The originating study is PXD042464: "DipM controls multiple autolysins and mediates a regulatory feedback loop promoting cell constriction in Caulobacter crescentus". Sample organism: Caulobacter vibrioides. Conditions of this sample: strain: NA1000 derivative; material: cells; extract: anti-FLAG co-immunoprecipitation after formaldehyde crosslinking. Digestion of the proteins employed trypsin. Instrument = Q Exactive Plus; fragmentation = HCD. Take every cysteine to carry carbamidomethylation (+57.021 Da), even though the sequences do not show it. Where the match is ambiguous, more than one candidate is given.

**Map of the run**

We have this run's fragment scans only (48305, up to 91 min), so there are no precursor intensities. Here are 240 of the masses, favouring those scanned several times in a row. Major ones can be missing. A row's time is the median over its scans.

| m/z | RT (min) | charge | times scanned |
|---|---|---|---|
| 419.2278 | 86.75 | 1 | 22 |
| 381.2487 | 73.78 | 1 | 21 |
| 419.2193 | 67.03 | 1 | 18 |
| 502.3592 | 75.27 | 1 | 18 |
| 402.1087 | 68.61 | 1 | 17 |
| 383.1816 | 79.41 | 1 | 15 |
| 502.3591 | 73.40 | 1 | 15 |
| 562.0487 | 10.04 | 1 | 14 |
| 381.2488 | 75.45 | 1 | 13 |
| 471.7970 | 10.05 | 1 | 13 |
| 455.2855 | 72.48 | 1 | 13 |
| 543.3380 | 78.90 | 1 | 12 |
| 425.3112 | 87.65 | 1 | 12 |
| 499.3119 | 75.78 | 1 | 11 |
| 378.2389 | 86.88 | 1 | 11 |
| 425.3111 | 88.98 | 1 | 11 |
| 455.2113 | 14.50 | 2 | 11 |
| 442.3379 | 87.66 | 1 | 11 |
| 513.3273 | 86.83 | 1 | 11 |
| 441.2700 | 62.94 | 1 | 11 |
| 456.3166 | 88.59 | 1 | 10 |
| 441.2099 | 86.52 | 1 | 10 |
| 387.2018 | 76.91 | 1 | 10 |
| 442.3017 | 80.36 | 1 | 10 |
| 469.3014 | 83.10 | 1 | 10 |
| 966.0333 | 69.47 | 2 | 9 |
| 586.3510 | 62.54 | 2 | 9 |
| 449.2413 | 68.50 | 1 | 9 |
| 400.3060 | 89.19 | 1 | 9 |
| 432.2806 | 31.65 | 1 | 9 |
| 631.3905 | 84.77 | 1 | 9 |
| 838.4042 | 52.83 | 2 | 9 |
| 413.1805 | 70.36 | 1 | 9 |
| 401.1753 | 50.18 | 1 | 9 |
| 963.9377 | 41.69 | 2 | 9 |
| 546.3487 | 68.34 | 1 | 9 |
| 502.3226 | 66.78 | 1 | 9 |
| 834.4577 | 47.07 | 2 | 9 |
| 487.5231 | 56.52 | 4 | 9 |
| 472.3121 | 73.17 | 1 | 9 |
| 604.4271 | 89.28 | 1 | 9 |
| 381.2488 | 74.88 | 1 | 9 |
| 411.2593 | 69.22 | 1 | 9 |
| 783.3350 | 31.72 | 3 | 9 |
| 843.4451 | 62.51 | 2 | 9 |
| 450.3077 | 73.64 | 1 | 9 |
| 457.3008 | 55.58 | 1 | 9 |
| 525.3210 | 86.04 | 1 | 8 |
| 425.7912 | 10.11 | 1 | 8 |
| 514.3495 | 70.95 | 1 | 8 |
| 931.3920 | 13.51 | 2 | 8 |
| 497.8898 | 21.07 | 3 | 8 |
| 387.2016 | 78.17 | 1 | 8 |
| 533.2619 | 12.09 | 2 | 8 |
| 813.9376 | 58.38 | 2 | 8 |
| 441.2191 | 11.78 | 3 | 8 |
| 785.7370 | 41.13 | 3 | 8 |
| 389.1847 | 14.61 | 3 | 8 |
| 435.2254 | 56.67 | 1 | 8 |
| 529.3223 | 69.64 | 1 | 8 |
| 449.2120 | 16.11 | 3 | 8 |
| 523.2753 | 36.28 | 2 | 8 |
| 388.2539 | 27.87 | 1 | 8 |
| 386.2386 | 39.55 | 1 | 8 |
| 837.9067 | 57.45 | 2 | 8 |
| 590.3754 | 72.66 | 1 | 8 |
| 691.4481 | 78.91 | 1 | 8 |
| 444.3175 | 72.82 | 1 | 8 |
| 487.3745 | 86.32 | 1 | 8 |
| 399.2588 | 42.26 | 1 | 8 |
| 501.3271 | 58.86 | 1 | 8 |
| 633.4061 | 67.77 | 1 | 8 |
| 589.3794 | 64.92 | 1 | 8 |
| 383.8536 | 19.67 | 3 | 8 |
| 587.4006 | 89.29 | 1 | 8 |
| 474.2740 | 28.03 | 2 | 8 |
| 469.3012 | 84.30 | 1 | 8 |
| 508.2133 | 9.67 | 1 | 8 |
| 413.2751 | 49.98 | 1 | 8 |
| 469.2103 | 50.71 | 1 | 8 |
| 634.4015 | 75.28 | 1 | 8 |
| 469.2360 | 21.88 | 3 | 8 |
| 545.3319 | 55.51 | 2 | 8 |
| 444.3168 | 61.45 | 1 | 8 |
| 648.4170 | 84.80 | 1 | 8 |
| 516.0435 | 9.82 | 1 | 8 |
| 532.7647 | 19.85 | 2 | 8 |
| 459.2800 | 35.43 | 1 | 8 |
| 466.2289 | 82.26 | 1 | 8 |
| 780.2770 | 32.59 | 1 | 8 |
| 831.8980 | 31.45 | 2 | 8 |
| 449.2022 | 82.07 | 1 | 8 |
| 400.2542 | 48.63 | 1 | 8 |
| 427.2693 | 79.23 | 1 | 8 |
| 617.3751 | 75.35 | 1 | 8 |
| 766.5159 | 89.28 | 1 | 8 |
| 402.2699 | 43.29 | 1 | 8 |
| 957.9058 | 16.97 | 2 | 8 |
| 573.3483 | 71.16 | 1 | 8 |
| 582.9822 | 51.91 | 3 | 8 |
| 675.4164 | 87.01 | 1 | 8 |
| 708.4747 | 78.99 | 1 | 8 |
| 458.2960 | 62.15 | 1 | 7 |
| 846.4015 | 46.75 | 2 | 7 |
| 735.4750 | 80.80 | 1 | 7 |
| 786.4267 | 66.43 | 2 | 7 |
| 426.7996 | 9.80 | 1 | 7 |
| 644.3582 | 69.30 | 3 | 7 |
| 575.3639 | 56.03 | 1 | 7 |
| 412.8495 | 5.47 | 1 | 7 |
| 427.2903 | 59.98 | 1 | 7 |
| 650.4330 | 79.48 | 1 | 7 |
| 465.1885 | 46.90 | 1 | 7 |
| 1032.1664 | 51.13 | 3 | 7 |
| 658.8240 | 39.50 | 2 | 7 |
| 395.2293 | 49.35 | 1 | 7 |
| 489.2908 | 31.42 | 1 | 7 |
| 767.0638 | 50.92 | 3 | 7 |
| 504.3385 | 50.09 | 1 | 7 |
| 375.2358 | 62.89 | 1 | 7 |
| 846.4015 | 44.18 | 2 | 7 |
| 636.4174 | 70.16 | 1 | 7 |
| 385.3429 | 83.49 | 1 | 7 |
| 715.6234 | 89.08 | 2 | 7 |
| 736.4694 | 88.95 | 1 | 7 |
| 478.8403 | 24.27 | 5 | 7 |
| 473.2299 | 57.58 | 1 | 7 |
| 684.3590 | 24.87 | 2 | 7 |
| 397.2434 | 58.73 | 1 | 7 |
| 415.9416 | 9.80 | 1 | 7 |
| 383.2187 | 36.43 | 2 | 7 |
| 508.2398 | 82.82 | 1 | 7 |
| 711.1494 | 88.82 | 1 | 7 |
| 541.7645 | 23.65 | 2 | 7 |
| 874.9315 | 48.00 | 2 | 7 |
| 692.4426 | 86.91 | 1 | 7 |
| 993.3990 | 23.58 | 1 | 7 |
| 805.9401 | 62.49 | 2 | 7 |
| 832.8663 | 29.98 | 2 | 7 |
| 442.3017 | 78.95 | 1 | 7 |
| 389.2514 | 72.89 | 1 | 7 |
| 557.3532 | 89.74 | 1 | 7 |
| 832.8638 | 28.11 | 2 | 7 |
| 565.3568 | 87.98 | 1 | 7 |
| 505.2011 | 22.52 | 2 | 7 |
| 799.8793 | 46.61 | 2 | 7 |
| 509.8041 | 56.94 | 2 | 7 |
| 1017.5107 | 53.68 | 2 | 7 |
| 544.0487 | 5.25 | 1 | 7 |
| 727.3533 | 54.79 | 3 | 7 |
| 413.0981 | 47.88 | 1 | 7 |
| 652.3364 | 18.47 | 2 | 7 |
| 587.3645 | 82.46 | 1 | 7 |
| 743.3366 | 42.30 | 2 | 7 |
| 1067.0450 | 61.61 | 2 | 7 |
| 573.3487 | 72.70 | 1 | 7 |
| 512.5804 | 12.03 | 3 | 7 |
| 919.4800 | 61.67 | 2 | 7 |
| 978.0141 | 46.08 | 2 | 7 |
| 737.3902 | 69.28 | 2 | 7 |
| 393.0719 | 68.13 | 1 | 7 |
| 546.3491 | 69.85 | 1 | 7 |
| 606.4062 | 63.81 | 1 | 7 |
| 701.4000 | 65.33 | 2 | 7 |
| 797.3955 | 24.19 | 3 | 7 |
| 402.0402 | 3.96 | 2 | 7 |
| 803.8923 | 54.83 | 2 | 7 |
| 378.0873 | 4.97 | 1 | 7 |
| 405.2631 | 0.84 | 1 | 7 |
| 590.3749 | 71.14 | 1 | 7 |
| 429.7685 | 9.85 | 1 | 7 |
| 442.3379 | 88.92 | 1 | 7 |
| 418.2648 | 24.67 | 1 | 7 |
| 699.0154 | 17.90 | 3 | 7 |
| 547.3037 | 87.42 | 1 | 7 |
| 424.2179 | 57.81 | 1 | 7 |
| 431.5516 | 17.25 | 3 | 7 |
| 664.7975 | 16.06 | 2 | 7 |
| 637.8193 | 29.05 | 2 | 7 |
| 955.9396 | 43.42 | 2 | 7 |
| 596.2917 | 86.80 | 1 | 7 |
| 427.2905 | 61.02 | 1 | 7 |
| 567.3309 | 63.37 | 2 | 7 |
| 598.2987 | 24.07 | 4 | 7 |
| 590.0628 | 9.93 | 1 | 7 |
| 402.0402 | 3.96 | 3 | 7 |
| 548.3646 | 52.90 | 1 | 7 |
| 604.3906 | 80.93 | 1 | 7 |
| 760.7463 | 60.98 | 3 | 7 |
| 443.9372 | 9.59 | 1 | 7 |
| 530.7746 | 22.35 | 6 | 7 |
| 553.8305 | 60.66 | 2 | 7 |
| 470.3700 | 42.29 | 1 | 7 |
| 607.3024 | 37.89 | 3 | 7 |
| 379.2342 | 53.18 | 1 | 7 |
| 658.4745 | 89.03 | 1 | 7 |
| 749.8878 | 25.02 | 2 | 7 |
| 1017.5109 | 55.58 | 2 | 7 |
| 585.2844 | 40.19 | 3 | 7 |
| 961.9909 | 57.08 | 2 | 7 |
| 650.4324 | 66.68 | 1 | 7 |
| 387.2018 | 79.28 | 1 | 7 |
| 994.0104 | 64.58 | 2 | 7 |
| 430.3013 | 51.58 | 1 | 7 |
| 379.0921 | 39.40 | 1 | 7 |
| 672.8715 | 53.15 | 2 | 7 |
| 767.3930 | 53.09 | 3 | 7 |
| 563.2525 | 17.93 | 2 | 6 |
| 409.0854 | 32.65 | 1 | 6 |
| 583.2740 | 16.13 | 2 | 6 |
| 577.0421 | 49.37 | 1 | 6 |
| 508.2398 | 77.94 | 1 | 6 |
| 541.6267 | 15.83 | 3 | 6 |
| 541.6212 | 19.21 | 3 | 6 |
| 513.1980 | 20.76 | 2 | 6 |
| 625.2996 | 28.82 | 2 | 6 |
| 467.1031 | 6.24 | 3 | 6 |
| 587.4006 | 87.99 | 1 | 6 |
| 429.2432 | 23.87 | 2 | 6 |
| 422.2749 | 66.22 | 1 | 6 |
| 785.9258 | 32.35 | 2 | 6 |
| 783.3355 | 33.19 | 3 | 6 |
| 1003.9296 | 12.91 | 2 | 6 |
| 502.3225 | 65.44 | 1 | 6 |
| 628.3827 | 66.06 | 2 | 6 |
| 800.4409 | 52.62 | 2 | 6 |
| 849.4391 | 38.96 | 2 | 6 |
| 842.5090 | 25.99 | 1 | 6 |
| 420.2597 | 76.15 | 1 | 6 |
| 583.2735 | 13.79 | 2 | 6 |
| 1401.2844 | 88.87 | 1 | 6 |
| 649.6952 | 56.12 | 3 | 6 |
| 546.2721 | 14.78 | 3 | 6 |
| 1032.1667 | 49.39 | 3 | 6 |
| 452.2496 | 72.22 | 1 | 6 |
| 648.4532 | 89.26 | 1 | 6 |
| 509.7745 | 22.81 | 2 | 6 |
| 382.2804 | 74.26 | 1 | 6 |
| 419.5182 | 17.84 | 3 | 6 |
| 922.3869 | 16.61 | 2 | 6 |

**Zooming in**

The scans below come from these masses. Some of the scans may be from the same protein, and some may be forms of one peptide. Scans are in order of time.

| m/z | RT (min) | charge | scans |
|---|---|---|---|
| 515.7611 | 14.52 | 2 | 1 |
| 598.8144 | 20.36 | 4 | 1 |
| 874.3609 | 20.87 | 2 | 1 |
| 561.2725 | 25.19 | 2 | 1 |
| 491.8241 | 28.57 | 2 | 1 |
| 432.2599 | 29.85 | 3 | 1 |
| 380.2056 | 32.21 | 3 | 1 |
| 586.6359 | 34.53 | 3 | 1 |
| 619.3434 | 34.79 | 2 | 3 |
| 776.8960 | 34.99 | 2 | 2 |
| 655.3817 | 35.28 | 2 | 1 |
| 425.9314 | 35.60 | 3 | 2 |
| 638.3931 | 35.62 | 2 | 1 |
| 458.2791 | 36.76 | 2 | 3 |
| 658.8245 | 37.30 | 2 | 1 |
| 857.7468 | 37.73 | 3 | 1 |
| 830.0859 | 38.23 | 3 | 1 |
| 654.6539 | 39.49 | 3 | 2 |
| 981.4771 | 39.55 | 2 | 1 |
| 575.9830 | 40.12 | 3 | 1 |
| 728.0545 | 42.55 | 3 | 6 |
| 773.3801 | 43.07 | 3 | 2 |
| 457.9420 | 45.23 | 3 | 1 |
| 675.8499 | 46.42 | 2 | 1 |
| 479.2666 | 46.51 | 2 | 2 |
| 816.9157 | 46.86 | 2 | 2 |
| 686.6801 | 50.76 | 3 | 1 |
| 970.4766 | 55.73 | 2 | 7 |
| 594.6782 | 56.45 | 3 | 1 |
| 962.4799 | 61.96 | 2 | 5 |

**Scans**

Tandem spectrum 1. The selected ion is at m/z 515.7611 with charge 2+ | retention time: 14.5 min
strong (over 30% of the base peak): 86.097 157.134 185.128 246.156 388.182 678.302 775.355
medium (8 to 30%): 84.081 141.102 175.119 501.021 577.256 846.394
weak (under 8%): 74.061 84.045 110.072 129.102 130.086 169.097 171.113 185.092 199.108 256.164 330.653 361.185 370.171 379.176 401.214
Proposed sequence: LAAPTTDDAR (prob. 99%)
From: Tryptophan synthase alpha chain (trpA, B8H661)
Fragment assignments: 175.119 is y1, 246.156 is y2, 361.185 is y3, 577.256 is y5, 678.302 is y6, 775.355 is y7, 388.182 is y7^2, 846.394 is y8, 185.128 is b2, 256.164 is b3, 330.653 is y6-H2O^2, 379.176 is y7-H2O^2, 157.134 is a2, 141.102 is int AP-CO, 169.097 is int AP, 171.113 is int PT-CO, 199.108 is int PT, 74.061 is imm(T), 86.097 is imm(L/I)

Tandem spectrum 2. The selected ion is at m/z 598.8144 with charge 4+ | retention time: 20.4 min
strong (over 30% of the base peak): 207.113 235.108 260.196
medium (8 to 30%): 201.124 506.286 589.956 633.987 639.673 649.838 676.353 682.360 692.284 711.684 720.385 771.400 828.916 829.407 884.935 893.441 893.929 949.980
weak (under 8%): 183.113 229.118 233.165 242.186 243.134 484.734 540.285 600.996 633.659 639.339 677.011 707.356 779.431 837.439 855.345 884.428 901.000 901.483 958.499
Proposed sequence: not identified

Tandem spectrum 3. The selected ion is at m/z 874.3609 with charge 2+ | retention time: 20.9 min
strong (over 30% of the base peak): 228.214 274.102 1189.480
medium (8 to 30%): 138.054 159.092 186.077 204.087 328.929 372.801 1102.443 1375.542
Proposed sequence: SGEVWSGGSGGSGHTDDVG (prob. 60%); or other (prob. 40%)
From: TolB protein (CCNA_00115, A0A0H3C2S9), if the peptide is right
Fragment assignments: 1102.443 is y13, 1189.480 is y14, 1375.542 is y15, 274.102 is b3, 159.092 is imm(W)

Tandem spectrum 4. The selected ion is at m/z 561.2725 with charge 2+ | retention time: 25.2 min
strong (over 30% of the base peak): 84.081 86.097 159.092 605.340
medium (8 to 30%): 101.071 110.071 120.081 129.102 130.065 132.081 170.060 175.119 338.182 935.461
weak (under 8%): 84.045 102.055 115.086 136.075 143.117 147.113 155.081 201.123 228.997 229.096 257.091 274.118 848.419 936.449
Proposed sequence: WSQDPGIYR (prob. 99%)
From: TolB protein (CCNA_00115, A0A0H3C2S9)
Fragment assignments: 175.119 is y1, 338.182 is y2, 605.340 is y5, 848.419 is y7, 935.461 is y8, 274.118 is b2, 155.081 is int PG, 84.045 is imm(Q-NH3), 86.097 is imm(L/I), 101.071 is imm(Q), 136.075 is imm(Y), 159.092 is imm(W)

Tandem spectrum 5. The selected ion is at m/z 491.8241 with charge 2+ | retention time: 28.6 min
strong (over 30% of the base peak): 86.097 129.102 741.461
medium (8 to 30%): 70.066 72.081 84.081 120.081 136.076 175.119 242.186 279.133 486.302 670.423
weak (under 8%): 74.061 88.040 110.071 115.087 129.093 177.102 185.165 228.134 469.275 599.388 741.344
Proposed sequence: LKAALPTIR (prob. 99%)
From: Phosphoglycerate kinase (pgk, B8H4J9)
Fragment assignments: 175.119 is y1, 486.302 is y4, 599.388 is y5, 670.423 is y6, 741.461 is y7, 242.186 is b2, 469.275 is y4-NH3, 70.066 is imm(P), 74.061 is imm(T), 84.081 is imm(K-NH3), 86.097 is imm(L/I)

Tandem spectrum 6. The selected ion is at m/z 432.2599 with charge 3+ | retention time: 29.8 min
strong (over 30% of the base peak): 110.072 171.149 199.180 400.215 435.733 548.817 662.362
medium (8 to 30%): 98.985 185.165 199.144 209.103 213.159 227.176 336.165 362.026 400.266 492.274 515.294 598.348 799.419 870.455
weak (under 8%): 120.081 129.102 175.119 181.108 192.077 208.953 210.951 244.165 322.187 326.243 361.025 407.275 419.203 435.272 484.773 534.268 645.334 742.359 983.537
Proposed sequence: VVLLAHFDRPK (prob. 99%)
From: Phosphoglycerate kinase (pgk, B8H4J9)
Fragment assignments: 244.165 is y2, 400.266 is y3, 515.294 is y4, 662.362 is y5, 799.419 is y6, 400.215 is y6^2, 870.455 is y7, 435.733 is y7^2, 983.537 is y8, 492.274 is y8^2, 548.817 is y9^2, 598.348 is y10^2, 199.144 is b2, 129.102 is y1-H2O, 645.334 is y5-NH3, 171.149 is a2, 181.108 is int AH-CO, 185.165 is int VL-CO, 199.180 is int LL-CO, 209.103 is int AH, 213.159 is int VL, 227.176 is int LL, 322.187 is int LAH, 326.243 is int VLL, 419.203 is int FDR, 435.272 is int LLAH, 110.072 is imm(H), 120.081 is imm(F)

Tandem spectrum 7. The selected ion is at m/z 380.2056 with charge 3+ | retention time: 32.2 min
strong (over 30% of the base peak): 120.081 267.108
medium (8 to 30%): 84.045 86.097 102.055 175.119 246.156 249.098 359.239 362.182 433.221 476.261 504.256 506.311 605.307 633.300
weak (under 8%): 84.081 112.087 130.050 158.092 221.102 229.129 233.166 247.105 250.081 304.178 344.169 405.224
Proposed sequence: RFEAEFLAR (prob. 99%)
From: ATP synthase subunit alpha (atpA, B8H5I2)
Fragment assignments: 175.119 is y1, 246.156 is y2, 359.239 is y3, 506.311 is y4, 304.178 is b2, 433.221 is b3, 504.256 is b4, 633.300 is b5, 158.092 is y1-NH3, 229.129 is y2-NH3, 405.224 is a3, 476.261 is a4, 605.307 is a5, 84.045 is imm(E-H2O), 86.097 is imm(L/I), 102.055 is imm(E), 112.087 is imm(R-NH3), 120.081 is imm(F)

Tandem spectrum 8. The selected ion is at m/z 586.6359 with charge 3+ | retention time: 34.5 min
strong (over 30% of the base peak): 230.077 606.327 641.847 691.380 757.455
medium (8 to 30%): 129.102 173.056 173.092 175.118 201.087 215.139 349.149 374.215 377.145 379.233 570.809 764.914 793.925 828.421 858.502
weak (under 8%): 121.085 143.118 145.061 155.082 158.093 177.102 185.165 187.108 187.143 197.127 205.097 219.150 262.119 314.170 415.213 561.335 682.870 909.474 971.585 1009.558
Proposed sequence: DGGFVAAGVRPELDQAR (prob. 99%)
From: DNA mismatch repair protein MutS (mutS, Q9AC54)
Fragment assignments: 175.118 is y1, 374.215 is y3, 828.421 is y7, 570.809 is y10^2, 606.327 is y11^2, 641.847 is y12^2, 691.380 is y13^2, 764.914 is y14^2, 173.056 is b2, 230.077 is b3, 377.145 is b4, 158.093 is y1-NH3, 682.870 is y13-NH3^2, 145.061 is a2, 349.149 is a4, 177.102 is int GF-CO, 205.097 is int GF, 262.119 is int GGF

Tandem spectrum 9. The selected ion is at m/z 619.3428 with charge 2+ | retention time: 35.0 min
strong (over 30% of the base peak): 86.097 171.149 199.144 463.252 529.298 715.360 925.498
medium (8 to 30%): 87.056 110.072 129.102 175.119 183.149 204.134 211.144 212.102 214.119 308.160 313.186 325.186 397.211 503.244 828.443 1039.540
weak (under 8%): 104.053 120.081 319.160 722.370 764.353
Proposed sequence: VVNPLGEPIDGK (prob. 99%)
From: ATP synthase subunit alpha (atpA, B8H5I2)
Fragment assignments: 204.134 is y2, 319.160 is y3, 529.298 is y5, 715.360 is y7, 828.443 is y8, 925.498 is y9, 463.252 is y9^2, 1039.540 is y10, 199.144 is b2, 313.186 is b3, 129.102 is y1-H2O, 171.149 is a2, 183.149 is int PL-CO, 211.144 is int PL, 212.102 is int NP, 214.119 is int VN, 325.186 is int NPL, 397.211 is int PLGE, 86.097 is imm(L/I), 87.056 is imm(N)

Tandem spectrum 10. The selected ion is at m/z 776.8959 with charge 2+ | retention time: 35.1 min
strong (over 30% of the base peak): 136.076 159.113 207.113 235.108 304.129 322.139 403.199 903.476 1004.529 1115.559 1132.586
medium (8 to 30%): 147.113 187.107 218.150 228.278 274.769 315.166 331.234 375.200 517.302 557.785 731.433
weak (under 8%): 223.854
Proposed sequence: AYSVQTGDTLGEIAK (prob. 99%)
From: Cell division protein DipM (dipM, A0A0H3C9Q9)
Fragment assignments: 147.113 is y1, 218.150 is y2, 331.234 is y3, 517.302 is y5, 731.433 is y7, 903.476 is y9, 1004.529 is y10, 1132.586 is y11, 235.108 is b2, 322.139 is b3, 1115.559 is y11-NH3, 304.129 is b3-H2O, 403.199 is b4-H2O, 207.113 is a2, 159.113 is int SV-CO, 187.107 is int SV, 315.166 is int SVQ, 136.076 is imm(Y)

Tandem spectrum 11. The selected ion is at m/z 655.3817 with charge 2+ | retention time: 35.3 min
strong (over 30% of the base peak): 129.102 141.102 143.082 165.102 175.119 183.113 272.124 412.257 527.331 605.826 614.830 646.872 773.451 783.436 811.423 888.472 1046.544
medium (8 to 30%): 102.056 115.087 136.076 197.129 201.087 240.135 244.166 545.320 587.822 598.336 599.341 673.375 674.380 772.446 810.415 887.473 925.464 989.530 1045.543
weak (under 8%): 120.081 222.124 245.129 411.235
Proposed sequence: RLGEIVDVPVGR (prob. 60%); or other (prob. 40%)
From: ATP synthase subunit alpha (atpA, B8H5I2), if the peptide is right
Fragment assignments: 175.119 is y1, 527.331 is y5, 783.436 is b7, 411.235 is y4-NH3, 646.872 is parent-NH3^2, 102.056 is imm(E)
Further peaks fit a co-eluting peptide: AAELNPDWPAPK [z=2] - 143.082 is b2, 244.166 is y2, 272.124 is b3, 412.257 is y4, 598.336 is y5, 810.415 is y7

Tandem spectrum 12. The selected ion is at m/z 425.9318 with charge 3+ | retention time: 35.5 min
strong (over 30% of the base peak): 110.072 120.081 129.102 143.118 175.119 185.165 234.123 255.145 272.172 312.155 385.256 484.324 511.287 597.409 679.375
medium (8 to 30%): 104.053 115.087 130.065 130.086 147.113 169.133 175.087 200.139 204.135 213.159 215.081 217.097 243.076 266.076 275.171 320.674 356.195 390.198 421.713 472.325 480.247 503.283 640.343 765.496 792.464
Proposed sequence: AKPVDPALVLPR (prob. 99%)
From: Cell division protein DipM (dipM, A0A0H3C9Q9)
Fragment assignments: 175.119 is y1, 272.172 is y2, 385.256 is y3, 484.324 is y4, 597.409 is y5, 765.496 is y7, 200.139 is b2, 511.287 is b5, 679.375 is b7, 792.464 is b8, 255.145 is y2-NH3, 312.155 is int PVD, 480.247 is int PVDPA
Further peaks fit a co-eluting peptide: NFGIMAHIDAGK [z=3] - 147.113 is y1, 204.135 is y2, 275.171 is y3, 390.198 is y4, 503.283 is y5, 640.343 is y6

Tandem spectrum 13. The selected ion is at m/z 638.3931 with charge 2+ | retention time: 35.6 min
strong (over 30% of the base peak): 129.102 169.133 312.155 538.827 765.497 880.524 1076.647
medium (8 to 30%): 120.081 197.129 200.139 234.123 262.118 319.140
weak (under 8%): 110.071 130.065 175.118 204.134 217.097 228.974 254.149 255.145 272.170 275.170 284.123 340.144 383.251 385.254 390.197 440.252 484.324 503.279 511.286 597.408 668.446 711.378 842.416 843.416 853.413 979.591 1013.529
The same neutral mass as scan 12, in a different charge state and at about the same time. Recurring here: that scan's b2, b5, y1, y2, y3, y4, y5 and y7.
Proposed sequence: AKPVDPALVLPR (prob. 99%)
From: Cell division protein DipM (dipM, A0A0H3C9Q9)
Fragment assignments: 175.118 is y1, 272.170 is y2, 385.254 is y3, 484.324 is y4, 597.408 is y5, 668.446 is y6, 765.497 is y7, 383.251 is y7^2, 880.524 is y8, 979.591 is y9, 1076.647 is y10, 538.827 is y10^2, 200.139 is b2, 511.286 is b5, 255.145 is y2-NH3, 169.133 is int PV-CO, 197.129 is int PV, 284.123 is int DPA, 312.155 is int PVD, 440.252 is int KPVD
Further peaks fit a co-eluting peptide: NFGIMAHIDAGK [z=2] - 204.134 is y2, 262.118 is b2, 275.170 is y3, 319.140 is b3, 390.197 is y4, 503.279 is y5, 711.378 is y7, 842.416 is y8

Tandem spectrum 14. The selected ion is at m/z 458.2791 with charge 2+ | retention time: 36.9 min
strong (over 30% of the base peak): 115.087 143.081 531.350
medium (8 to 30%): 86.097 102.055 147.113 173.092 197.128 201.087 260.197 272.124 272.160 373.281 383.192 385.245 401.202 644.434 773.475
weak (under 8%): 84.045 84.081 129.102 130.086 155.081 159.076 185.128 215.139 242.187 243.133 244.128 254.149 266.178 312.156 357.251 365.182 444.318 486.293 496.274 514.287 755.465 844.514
Proposed sequence: AAEISAILK (prob. 99%)
From: ATP synthase subunit alpha (atpA, B8H5I2)
Fragment assignments: 147.113 is y1, 260.197 is y2, 373.281 is y3, 444.318 is y4, 531.350 is y5, 266.178 is y5^2, 644.434 is y6, 773.475 is y7, 844.514 is y8, 143.081 is b2, 272.124 is b3, 129.102 is y1-H2O, 130.086 is y1-NH3, 242.187 is y2-H2O, 755.465 is y7-H2O, 115.087 is a2, 244.128 is a3, 159.076 is int SA, 173.092 is int AE-CO, 185.128 is int AI, 201.087 is int AE, 215.139 is int EI-CO, 243.133 is int EI, 254.149 is int ISA-H2O, 272.160 is int ISA, 385.245 is int ISAI, 401.202 is int AEIS, 84.045 is imm(E-H2O), 84.081 is imm(K-NH3), 86.097 is imm(L/I), 102.055 is imm(E)

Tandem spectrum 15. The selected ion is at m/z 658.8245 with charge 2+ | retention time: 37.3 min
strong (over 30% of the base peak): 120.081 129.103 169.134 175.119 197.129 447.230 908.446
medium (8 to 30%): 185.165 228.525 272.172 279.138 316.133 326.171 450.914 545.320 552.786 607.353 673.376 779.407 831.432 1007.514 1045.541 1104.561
Proposed sequence: no reliable match

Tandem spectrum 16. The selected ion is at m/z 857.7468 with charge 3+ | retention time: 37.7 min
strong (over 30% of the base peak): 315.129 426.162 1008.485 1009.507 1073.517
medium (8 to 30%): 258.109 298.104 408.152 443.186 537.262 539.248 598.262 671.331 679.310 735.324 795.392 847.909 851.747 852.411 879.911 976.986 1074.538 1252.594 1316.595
Proposed sequence: QGEQLGTVGATGGVNEPQLHFEM(+15.99)R (prob. 90%)
From: Cell division protein DipM (dipM, A0A0H3C9Q9)
Fragment assignments: 598.262 is y4, 735.324 is y5, 1073.517 is y8, 537.262 is y8^2, 1316.595 is y10, 879.911 is y16^2, 1008.485 is y19^2, 315.129 is b3, 443.186 is b4, 1252.594 is y10-CH4SO, 847.909 is y16-CH4SO^2, 298.104 is b3-NH3, 426.162 is b4-NH3, 539.248 is b5-NH3, 795.392 is b8-H2O, 852.411 is b9-H2O, 851.747 is parent-H2O^3, 258.109 is int EQ

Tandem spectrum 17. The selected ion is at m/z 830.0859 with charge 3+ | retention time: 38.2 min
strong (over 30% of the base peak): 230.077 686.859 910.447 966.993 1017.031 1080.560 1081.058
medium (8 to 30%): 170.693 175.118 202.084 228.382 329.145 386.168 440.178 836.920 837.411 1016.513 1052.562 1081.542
Proposed sequence: DNVGAVIFGQDQEIK(+14.02)EGDEVRR (prob. 10%); or DNVGAVIFGQDQEIKEGD(+14.02)EVRR (prob. 5%); or DNVGAVIFGQDQE(+14.02)IKEGDEVRR (prob. 5%); or DNVGAVIFGQDQEIKE(+14.02)GDEVRR (prob. 5%); or other (prob. 75%)
Localization is not certain.
From: ATP synthase subunit alpha (atpA, B8H5I2), if the peptide is right
Fragment assignments (best match): 175.118 is y1, 686.859 is y11^2, 836.920 is y14^2, 910.447 is y15^2, 966.993 is y16^2, 1016.513 is y17^2, 1080.560 is y19^2, 230.077 is b2, 329.145 is b3, 386.168 is b4, 440.178 is b5-NH3, 202.084 is a2, 1081.058 is y19^2 13C

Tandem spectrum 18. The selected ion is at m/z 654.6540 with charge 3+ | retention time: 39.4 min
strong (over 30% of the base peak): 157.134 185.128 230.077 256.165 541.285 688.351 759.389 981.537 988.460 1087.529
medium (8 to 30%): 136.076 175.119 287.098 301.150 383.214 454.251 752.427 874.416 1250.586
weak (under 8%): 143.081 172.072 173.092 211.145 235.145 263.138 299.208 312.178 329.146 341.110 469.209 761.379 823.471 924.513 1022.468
Proposed sequence: ALAANGDVYVNDAFSAAHR (prob. 99%)
From: Phosphoglycerate kinase (pgk, B8H4J9)
Fragment assignments: 175.119 is y1, 312.178 is y2, 383.214 is y3, 454.251 is y4, 541.285 is y5, 688.351 is y6, 759.389 is y7, 874.416 is y8, 988.460 is y9, 1087.529 is y10, 1250.586 is y11, 185.128 is b2, 256.165 is b3, 157.134 is a2, 143.081 is int AA, 172.072 is int NG, 230.077 is int ND, 235.145 is int VY-CO, 263.138 is int VY, 287.098 is int NGD, 329.146 is int VND, 136.076 is imm(Y)

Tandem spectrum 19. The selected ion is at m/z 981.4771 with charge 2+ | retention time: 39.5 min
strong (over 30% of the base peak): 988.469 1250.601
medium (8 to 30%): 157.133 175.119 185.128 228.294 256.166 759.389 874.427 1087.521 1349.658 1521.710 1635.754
Same neutral mass as scan 18, at another charge and at about the same time. The peaks in common include scan 18's b2, b3, y1, y7, y8, y9, y10 and y11.
Proposed sequence: ALAANGDVYVNDAFSAAHR (prob. 99%)
From: Phosphoglycerate kinase (pgk, B8H4J9)
Fragment assignments: 175.119 is y1, 759.389 is y7, 874.427 is y8, 988.469 is y9, 1087.521 is y10, 1250.601 is y11, 1349.658 is y12, 1521.710 is y14, 1635.754 is y15, 185.128 is b2, 256.166 is b3, 157.133 is a2

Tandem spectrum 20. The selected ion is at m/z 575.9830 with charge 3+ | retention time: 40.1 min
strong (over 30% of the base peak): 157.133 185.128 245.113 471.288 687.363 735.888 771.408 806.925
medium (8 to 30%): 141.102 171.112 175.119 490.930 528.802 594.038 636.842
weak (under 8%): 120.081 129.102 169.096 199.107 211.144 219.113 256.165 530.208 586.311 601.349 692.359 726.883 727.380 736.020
Relative to scan 1, the neutral mass is about 695.42 Da heavier. Shared peaks include that scan's b2, b3 and y1. Moved by the same mass, divided by the ion's charge: scan 1's y7^2 to 735.888 (y13^2 here).
Proposed sequence: LAAPTTDDARLPMVVR (prob. 99%)
From: Tryptophan synthase alpha chain (trpA, B8H661)
Fragment assignments: 175.119 is y1, 601.349 is y5, 471.288 is y8^2, 528.802 is y9^2, 586.311 is y10^2, 636.842 is y11^2, 687.363 is y12^2, 735.888 is y13^2, 490.930 is y13^3, 771.408 is y14^2, 806.925 is y15^2, 185.128 is b2, 256.165 is b3, 726.883 is b14^2, 727.380 is y13-NH3^2, 157.133 is a2, 141.102 is int AP-CO, 169.096 is int AP, 171.112 is int PT-CO, 199.107 is int PT, 211.144 is int LP, 530.208 is int PTTDD

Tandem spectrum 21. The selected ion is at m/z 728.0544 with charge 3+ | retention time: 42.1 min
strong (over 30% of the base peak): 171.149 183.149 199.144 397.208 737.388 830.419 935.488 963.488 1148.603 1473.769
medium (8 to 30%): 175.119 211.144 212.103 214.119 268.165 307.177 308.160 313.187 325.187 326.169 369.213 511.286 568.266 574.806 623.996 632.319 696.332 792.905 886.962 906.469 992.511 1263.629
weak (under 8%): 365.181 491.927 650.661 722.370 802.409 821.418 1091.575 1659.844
Against scan 9, this peptide measures about 944.47 Da heavier. Recurring here: that scan's b2 and b3. Moved by the same mass, divided by the ion's charge: scan 9's y2 to 1148.603 (y10 here), y3 to 1263.629 (y11 here), y5 to 1473.769 (y13 here), y7 to 1659.844 (y15 here), y9^2 to 935.488 (y17^2 here).
Proposed sequence: VVNPLGEPIDGKGPIQYTER (prob. 99%)
From: ATP synthase subunit alpha (atpA, B8H5I2)
Fragment assignments: 175.119 is y1, 568.266 is y4, 696.332 is y5, 906.469 is y7, 963.488 is y8, 1148.603 is y10, 574.806 is y10^2, 1263.629 is y11, 632.319 is y11^2, 1473.769 is y13, 737.388 is y13^2, 1659.844 is y15, 830.419 is y15^2, 886.962 is y16^2, 935.488 is y17^2, 623.996 is y17^3, 992.511 is y18^2, 199.144 is b2, 313.187 is b3, 1091.575 is b11, 792.905 is y14-H2O^2, 821.418 is y15-H2O^2, 171.149 is a2, 183.149 is int PL-CO, 211.144 is int PL, 212.103 is int NP, 214.119 is int VN, 268.165 is int PLG, 325.187 is int NPL, 326.169 is int PID, 397.208 is int PLGE, 511.286 is int PIDGK

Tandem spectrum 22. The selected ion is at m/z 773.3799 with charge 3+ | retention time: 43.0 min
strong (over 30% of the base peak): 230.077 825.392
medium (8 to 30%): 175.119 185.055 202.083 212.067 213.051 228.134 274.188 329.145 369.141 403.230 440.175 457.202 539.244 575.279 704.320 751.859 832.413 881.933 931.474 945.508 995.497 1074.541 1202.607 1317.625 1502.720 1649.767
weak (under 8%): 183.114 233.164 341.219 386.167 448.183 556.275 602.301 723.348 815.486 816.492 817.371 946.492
Proposed sequence: DNVGAVIFGQDQEIKEGDEVR (prob. 99%)
From: ATP synthase subunit alpha (atpA, B8H5I2)
Fragment assignments: 175.119 is y1, 274.188 is y2, 403.230 is y3, 575.279 is y5, 704.320 is y6, 832.413 is y7, 945.508 is y8, 1074.541 is y9, 1202.607 is y10, 1317.625 is y11, 723.348 is y12^2, 1502.720 is y13, 751.859 is y13^2, 1649.767 is y14, 825.392 is y14^2, 881.933 is y15^2, 931.474 is y16^2, 995.497 is y18^2, 230.077 is b2, 329.145 is b3, 386.167 is b4, 457.202 is b5, 556.275 is b6, 212.067 is b2-H2O, 213.051 is b2-NH3, 369.141 is b4-NH3, 440.175 is b5-NH3, 539.244 is b6-NH3, 202.083 is a2, 228.134 is int VGA, 341.219 is int GAVI, 448.183 is int FGQD

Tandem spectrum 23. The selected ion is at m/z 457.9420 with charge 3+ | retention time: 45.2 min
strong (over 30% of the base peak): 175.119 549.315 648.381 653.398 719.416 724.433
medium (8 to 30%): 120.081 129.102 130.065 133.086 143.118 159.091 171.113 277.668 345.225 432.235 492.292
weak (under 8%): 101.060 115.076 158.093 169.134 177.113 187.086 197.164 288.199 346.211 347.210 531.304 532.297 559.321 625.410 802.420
Proposed sequence: KASGLPVAVGFGIR (prob. 99%)
From: Tryptophan synthase alpha chain (trpA, B8H661)
Fragment assignments: 175.119 is y1, 288.199 is y2, 345.225 is y3, 492.292 is y4, 549.315 is y5, 648.381 is y6, 719.416 is y7, 277.668 is b6^2, 653.398 is b7, 724.433 is b8, 158.093 is y1-NH3, 143.118 is int GL-CO, 171.113 is int GL, 120.081 is imm(F)

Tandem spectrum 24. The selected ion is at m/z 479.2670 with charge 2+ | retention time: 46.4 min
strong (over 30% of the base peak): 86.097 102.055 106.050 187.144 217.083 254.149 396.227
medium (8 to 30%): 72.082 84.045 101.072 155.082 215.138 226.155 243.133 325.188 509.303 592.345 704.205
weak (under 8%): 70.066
Proposed sequence: TLPGVAALES (prob. 60%); or other (prob. 40%)
From: Phosphoglycerate kinase (pgk, B8H4J9), if the peptide is right
Fragment assignments: 106.050 is y1, 215.138 is b2, 217.083 is y2-H2O, 592.345 is b7-H2O, 187.144 is a2, 155.082 is int PG, 243.133 is int LE, 254.149 is int PGV, 325.188 is int PGVA, 396.227 is int PGVAA, 70.066 is imm(P), 72.082 is imm(V), 84.045 is imm(E-H2O), 86.097 is imm(L/I), 102.055 is imm(E)

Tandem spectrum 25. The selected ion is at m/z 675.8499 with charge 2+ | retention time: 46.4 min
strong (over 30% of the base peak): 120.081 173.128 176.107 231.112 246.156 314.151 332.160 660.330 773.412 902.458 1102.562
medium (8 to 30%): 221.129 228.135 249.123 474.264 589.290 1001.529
Proposed sequence: FTTVELADLDAR (prob. 99%)
From: DNA mismatch repair protein MutS (mutS, Q9AC54)
Fragment assignments: 246.156 is y2, 474.264 is y4, 589.290 is y5, 660.330 is y6, 773.412 is y7, 902.458 is y8, 1001.529 is y9, 1102.562 is y10, 249.123 is b2, 231.112 is b2-H2O, 332.160 is b3-H2O, 221.129 is a2, 120.081 is imm(F)

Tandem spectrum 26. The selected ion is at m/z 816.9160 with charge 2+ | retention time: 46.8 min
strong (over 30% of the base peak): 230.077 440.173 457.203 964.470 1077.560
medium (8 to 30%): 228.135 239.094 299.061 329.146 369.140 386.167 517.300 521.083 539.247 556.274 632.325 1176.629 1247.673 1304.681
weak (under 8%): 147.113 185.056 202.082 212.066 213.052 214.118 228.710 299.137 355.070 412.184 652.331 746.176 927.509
Against scan 22, this peptide measures about 685.30 Da lighter. Shared peaks include scan 22's b2, b3, b4, b5 and b6. Shifted by that mass: scan 22's y7 to 147.113 (y1 here), y10 to 517.300 (y4 here), y11 to 632.325 (y5 here), y14 to 964.470 (y8 here).
Proposed sequence: DNVGAVIFGQDQEIK (prob. 98%)
From: ATP synthase subunit alpha (atpA, B8H5I2)
Fragment assignments: 147.113 is y1, 517.300 is y4, 632.325 is y5, 964.470 is y8, 1077.560 is y9, 1176.629 is y10, 1247.673 is y11, 1304.681 is y12, 230.077 is b2, 329.146 is b3, 386.167 is b4, 457.203 is b5, 556.274 is b6, 212.066 is b2-H2O, 213.052 is b2-NH3, 369.140 is b4-NH3, 440.173 is b5-NH3, 539.247 is b6-NH3, 652.331 is b7-NH3, 202.082 is a2, 214.118 is int NV, 228.135 is int VGA

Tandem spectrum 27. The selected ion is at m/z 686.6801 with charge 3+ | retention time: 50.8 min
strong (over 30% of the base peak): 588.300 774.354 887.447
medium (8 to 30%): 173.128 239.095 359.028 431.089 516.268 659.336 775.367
Proposed sequence: SLSEVQADDLILDAGPESAK (prob. 90%)
From: Phosphoglycerate kinase (pgk, B8H4J9)
Fragment assignments: 588.300 is y6, 659.336 is y7, 887.447 is y9, 516.268 is b5, 173.128 is a2

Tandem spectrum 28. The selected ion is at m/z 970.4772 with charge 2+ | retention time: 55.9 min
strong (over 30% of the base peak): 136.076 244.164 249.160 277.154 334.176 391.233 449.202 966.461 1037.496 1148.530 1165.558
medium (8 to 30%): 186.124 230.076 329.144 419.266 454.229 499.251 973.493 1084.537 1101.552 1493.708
Proposed sequence: IYGLDNVQAGEM(+15.99)LEFPK (prob. 99%)
From: ATP synthase subunit alpha (atpA, B8H5I2)
Fragment assignments: 244.164 is y2, 391.233 is y3, 966.461 is y8, 1037.496 is y9, 1165.558 is y10, 277.154 is b2, 334.176 is b3, 973.493 is y9-CH4SO, 1101.552 is y10-CH4SO, 1148.530 is y10-NH3, 249.160 is a2, 230.076 is int DN, 329.144 is int DNV, 449.202 is int YGLD, 136.076 is imm(Y)

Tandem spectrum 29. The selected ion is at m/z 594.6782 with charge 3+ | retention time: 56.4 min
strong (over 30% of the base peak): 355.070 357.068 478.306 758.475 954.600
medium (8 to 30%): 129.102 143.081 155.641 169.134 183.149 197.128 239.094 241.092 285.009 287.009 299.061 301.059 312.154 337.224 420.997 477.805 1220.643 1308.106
Proposed sequence: AAGCELLLPVDVVVAKK (prob. 60%); or other (prob. 40%)
From: Phosphoglycerate kinase (pgk, B8H4J9), if the peptide is right
Fragment assignments: 758.475 is y7, 954.600 is y9, 477.805 is y9^2, 143.081 is b2, 129.102 is y1-H2O, 1220.643 is b12-H2O, 312.154 is int PVD

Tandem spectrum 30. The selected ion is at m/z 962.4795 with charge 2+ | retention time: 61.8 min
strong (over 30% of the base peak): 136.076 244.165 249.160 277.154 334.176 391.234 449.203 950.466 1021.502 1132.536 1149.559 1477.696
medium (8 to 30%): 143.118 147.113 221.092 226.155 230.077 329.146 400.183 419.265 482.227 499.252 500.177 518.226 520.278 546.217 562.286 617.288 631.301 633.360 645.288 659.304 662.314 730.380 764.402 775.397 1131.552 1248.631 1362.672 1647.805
Relative to scan 28, this peptide measures about 16.00 Da lighter. Recurring here: scan 28's b2, b3, y2 and y3. Moved by the same mass: that scan's y8 to 950.466, y9 to 1021.502, y10 to 1149.559.
Proposed sequence: IYGLDNVQAGEMLEFPK (prob. 99%)
From: ATP synthase subunit alpha (atpA, B8H5I2)
Fragment assignments: 147.113 is y1, 244.165 is y2, 391.234 is y3, 520.278 is y4, 633.360 is y5, 764.402 is y6, 950.466 is y8, 1021.502 is y9, 1149.559 is y10, 1248.631 is y11, 1362.672 is y12, 1477.696 is y13, 1647.805 is y15, 277.154 is b2, 334.176 is b3, 562.286 is b5, 775.397 is b7, 226.155 is y2-H2O, 1131.552 is y10-H2O, 1132.536 is y10-NH3, 659.304 is b6-NH3, 249.160 is a2, 221.092 is int YG, 230.077 is int DN, 329.146 is int DNV, 400.183 is int GLDN, 449.203 is int YGLD, 136.076 is imm(Y)

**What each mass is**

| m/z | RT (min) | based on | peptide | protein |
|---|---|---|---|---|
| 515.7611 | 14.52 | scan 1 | LAAPTTDDAR | trpA |
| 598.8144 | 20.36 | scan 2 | unknown | - |
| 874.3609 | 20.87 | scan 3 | SGEVWSGGSGGSGHTDDVG (uncertain) | TolB protein (A0A0H3C2S9), if the peptide is right |
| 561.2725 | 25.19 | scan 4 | WSQDPGIYR | TolB protein (A0A0H3C2S9) |
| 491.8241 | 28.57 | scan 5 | LKAALPTIR | pgk |
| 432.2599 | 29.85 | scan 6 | VVLLAHFDRPK | pgk |
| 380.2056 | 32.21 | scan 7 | RFEAEFLAR | atpA |
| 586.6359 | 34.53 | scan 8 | DGGFVAAGVRPELDQAR | mutS |
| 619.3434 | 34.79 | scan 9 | VVNPLGEPIDGK | atpA |
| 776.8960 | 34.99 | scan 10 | AYSVQTGDTLGEIAK | dipM |
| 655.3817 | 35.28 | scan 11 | RLGEIVDVPVGR (uncertain) | atpA, if the peptide is right |
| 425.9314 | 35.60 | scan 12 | AKPVDPALVLPR | dipM |
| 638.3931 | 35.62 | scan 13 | AKPVDPALVLPR | dipM |
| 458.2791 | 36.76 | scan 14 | AAEISAILK | atpA |
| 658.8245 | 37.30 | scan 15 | unknown | - |
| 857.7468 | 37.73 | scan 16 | QGEQLGTVGATGGVNEPQLHFEM(+15.99)R | dipM |
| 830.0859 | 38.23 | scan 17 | DNVGAVIFGQDQEIK(+14.02)EGDEVRR (only a guess) | atpA, if the peptide is right |
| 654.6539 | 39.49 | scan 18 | ALAANGDVYVNDAFSAAHR | pgk |
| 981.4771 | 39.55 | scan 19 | ALAANGDVYVNDAFSAAHR | pgk |
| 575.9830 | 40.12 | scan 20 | LAAPTTDDARLPMVVR | trpA |
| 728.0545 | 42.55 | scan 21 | VVNPLGEPIDGKGPIQYTER | atpA |
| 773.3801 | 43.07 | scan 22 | DNVGAVIFGQDQEIKEGDEVR | atpA |
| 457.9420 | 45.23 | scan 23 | KASGLPVAVGFGIR | trpA |
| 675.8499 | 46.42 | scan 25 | FTTVELADLDAR | mutS |
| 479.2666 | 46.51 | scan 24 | TLPGVAALES (uncertain) | pgk, if the peptide is right |
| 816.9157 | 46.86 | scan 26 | DNVGAVIFGQDQEIK | atpA |
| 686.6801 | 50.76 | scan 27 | SLSEVQADDLILDAGPESAK | pgk |
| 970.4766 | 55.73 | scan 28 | IYGLDNVQAGEM(+15.99)LEFPK | atpA |
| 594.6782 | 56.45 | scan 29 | AAGCELLLPVDVVVAKK (uncertain) | pgk, if the peptide is right |
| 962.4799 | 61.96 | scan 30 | IYGLDNVQAGEMLEFPK | atpA |

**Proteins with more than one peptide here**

- Scans 1, 20 and 23: 3 peptides of Tryptophan synthase alpha chain (trpA, B8H661). These scans cover residues 155-170 and 204-217 of its 275 residues.
- Scans 5, 6, 18, 19 and 27: 4 peptides of Phosphoglycerate kinase (pgk, B8H4J9). These scans cover residues 37-45, 54-64, 133-151 and 282-301 of its 396 residues. Scans 24 and 29 may belong here too.
- Scans 7, 9, 14, 21, 22, 26, 28 and 30: 7 peptides of ATP synthase subunit alpha (atpA, B8H5I2). These scans cover residues 5-13, 41-57, 70-90, 108-127 and 464-472 of its 510 residues. Scans 11 and 17 may belong here too.
- Scans 8 and 25: 2 peptides of DNA mismatch repair protein MutS (mutS, Q9AC54). These scans cover residues 451-467 and 535-546 of its 903 residues.
- Scans 10, 12, 13 and 16: 3 peptides of Cell division protein DipM (dipM, A0A0H3C9Q9). These scans cover residues 346-360, 566-589 and 598-609 of its 609 residues.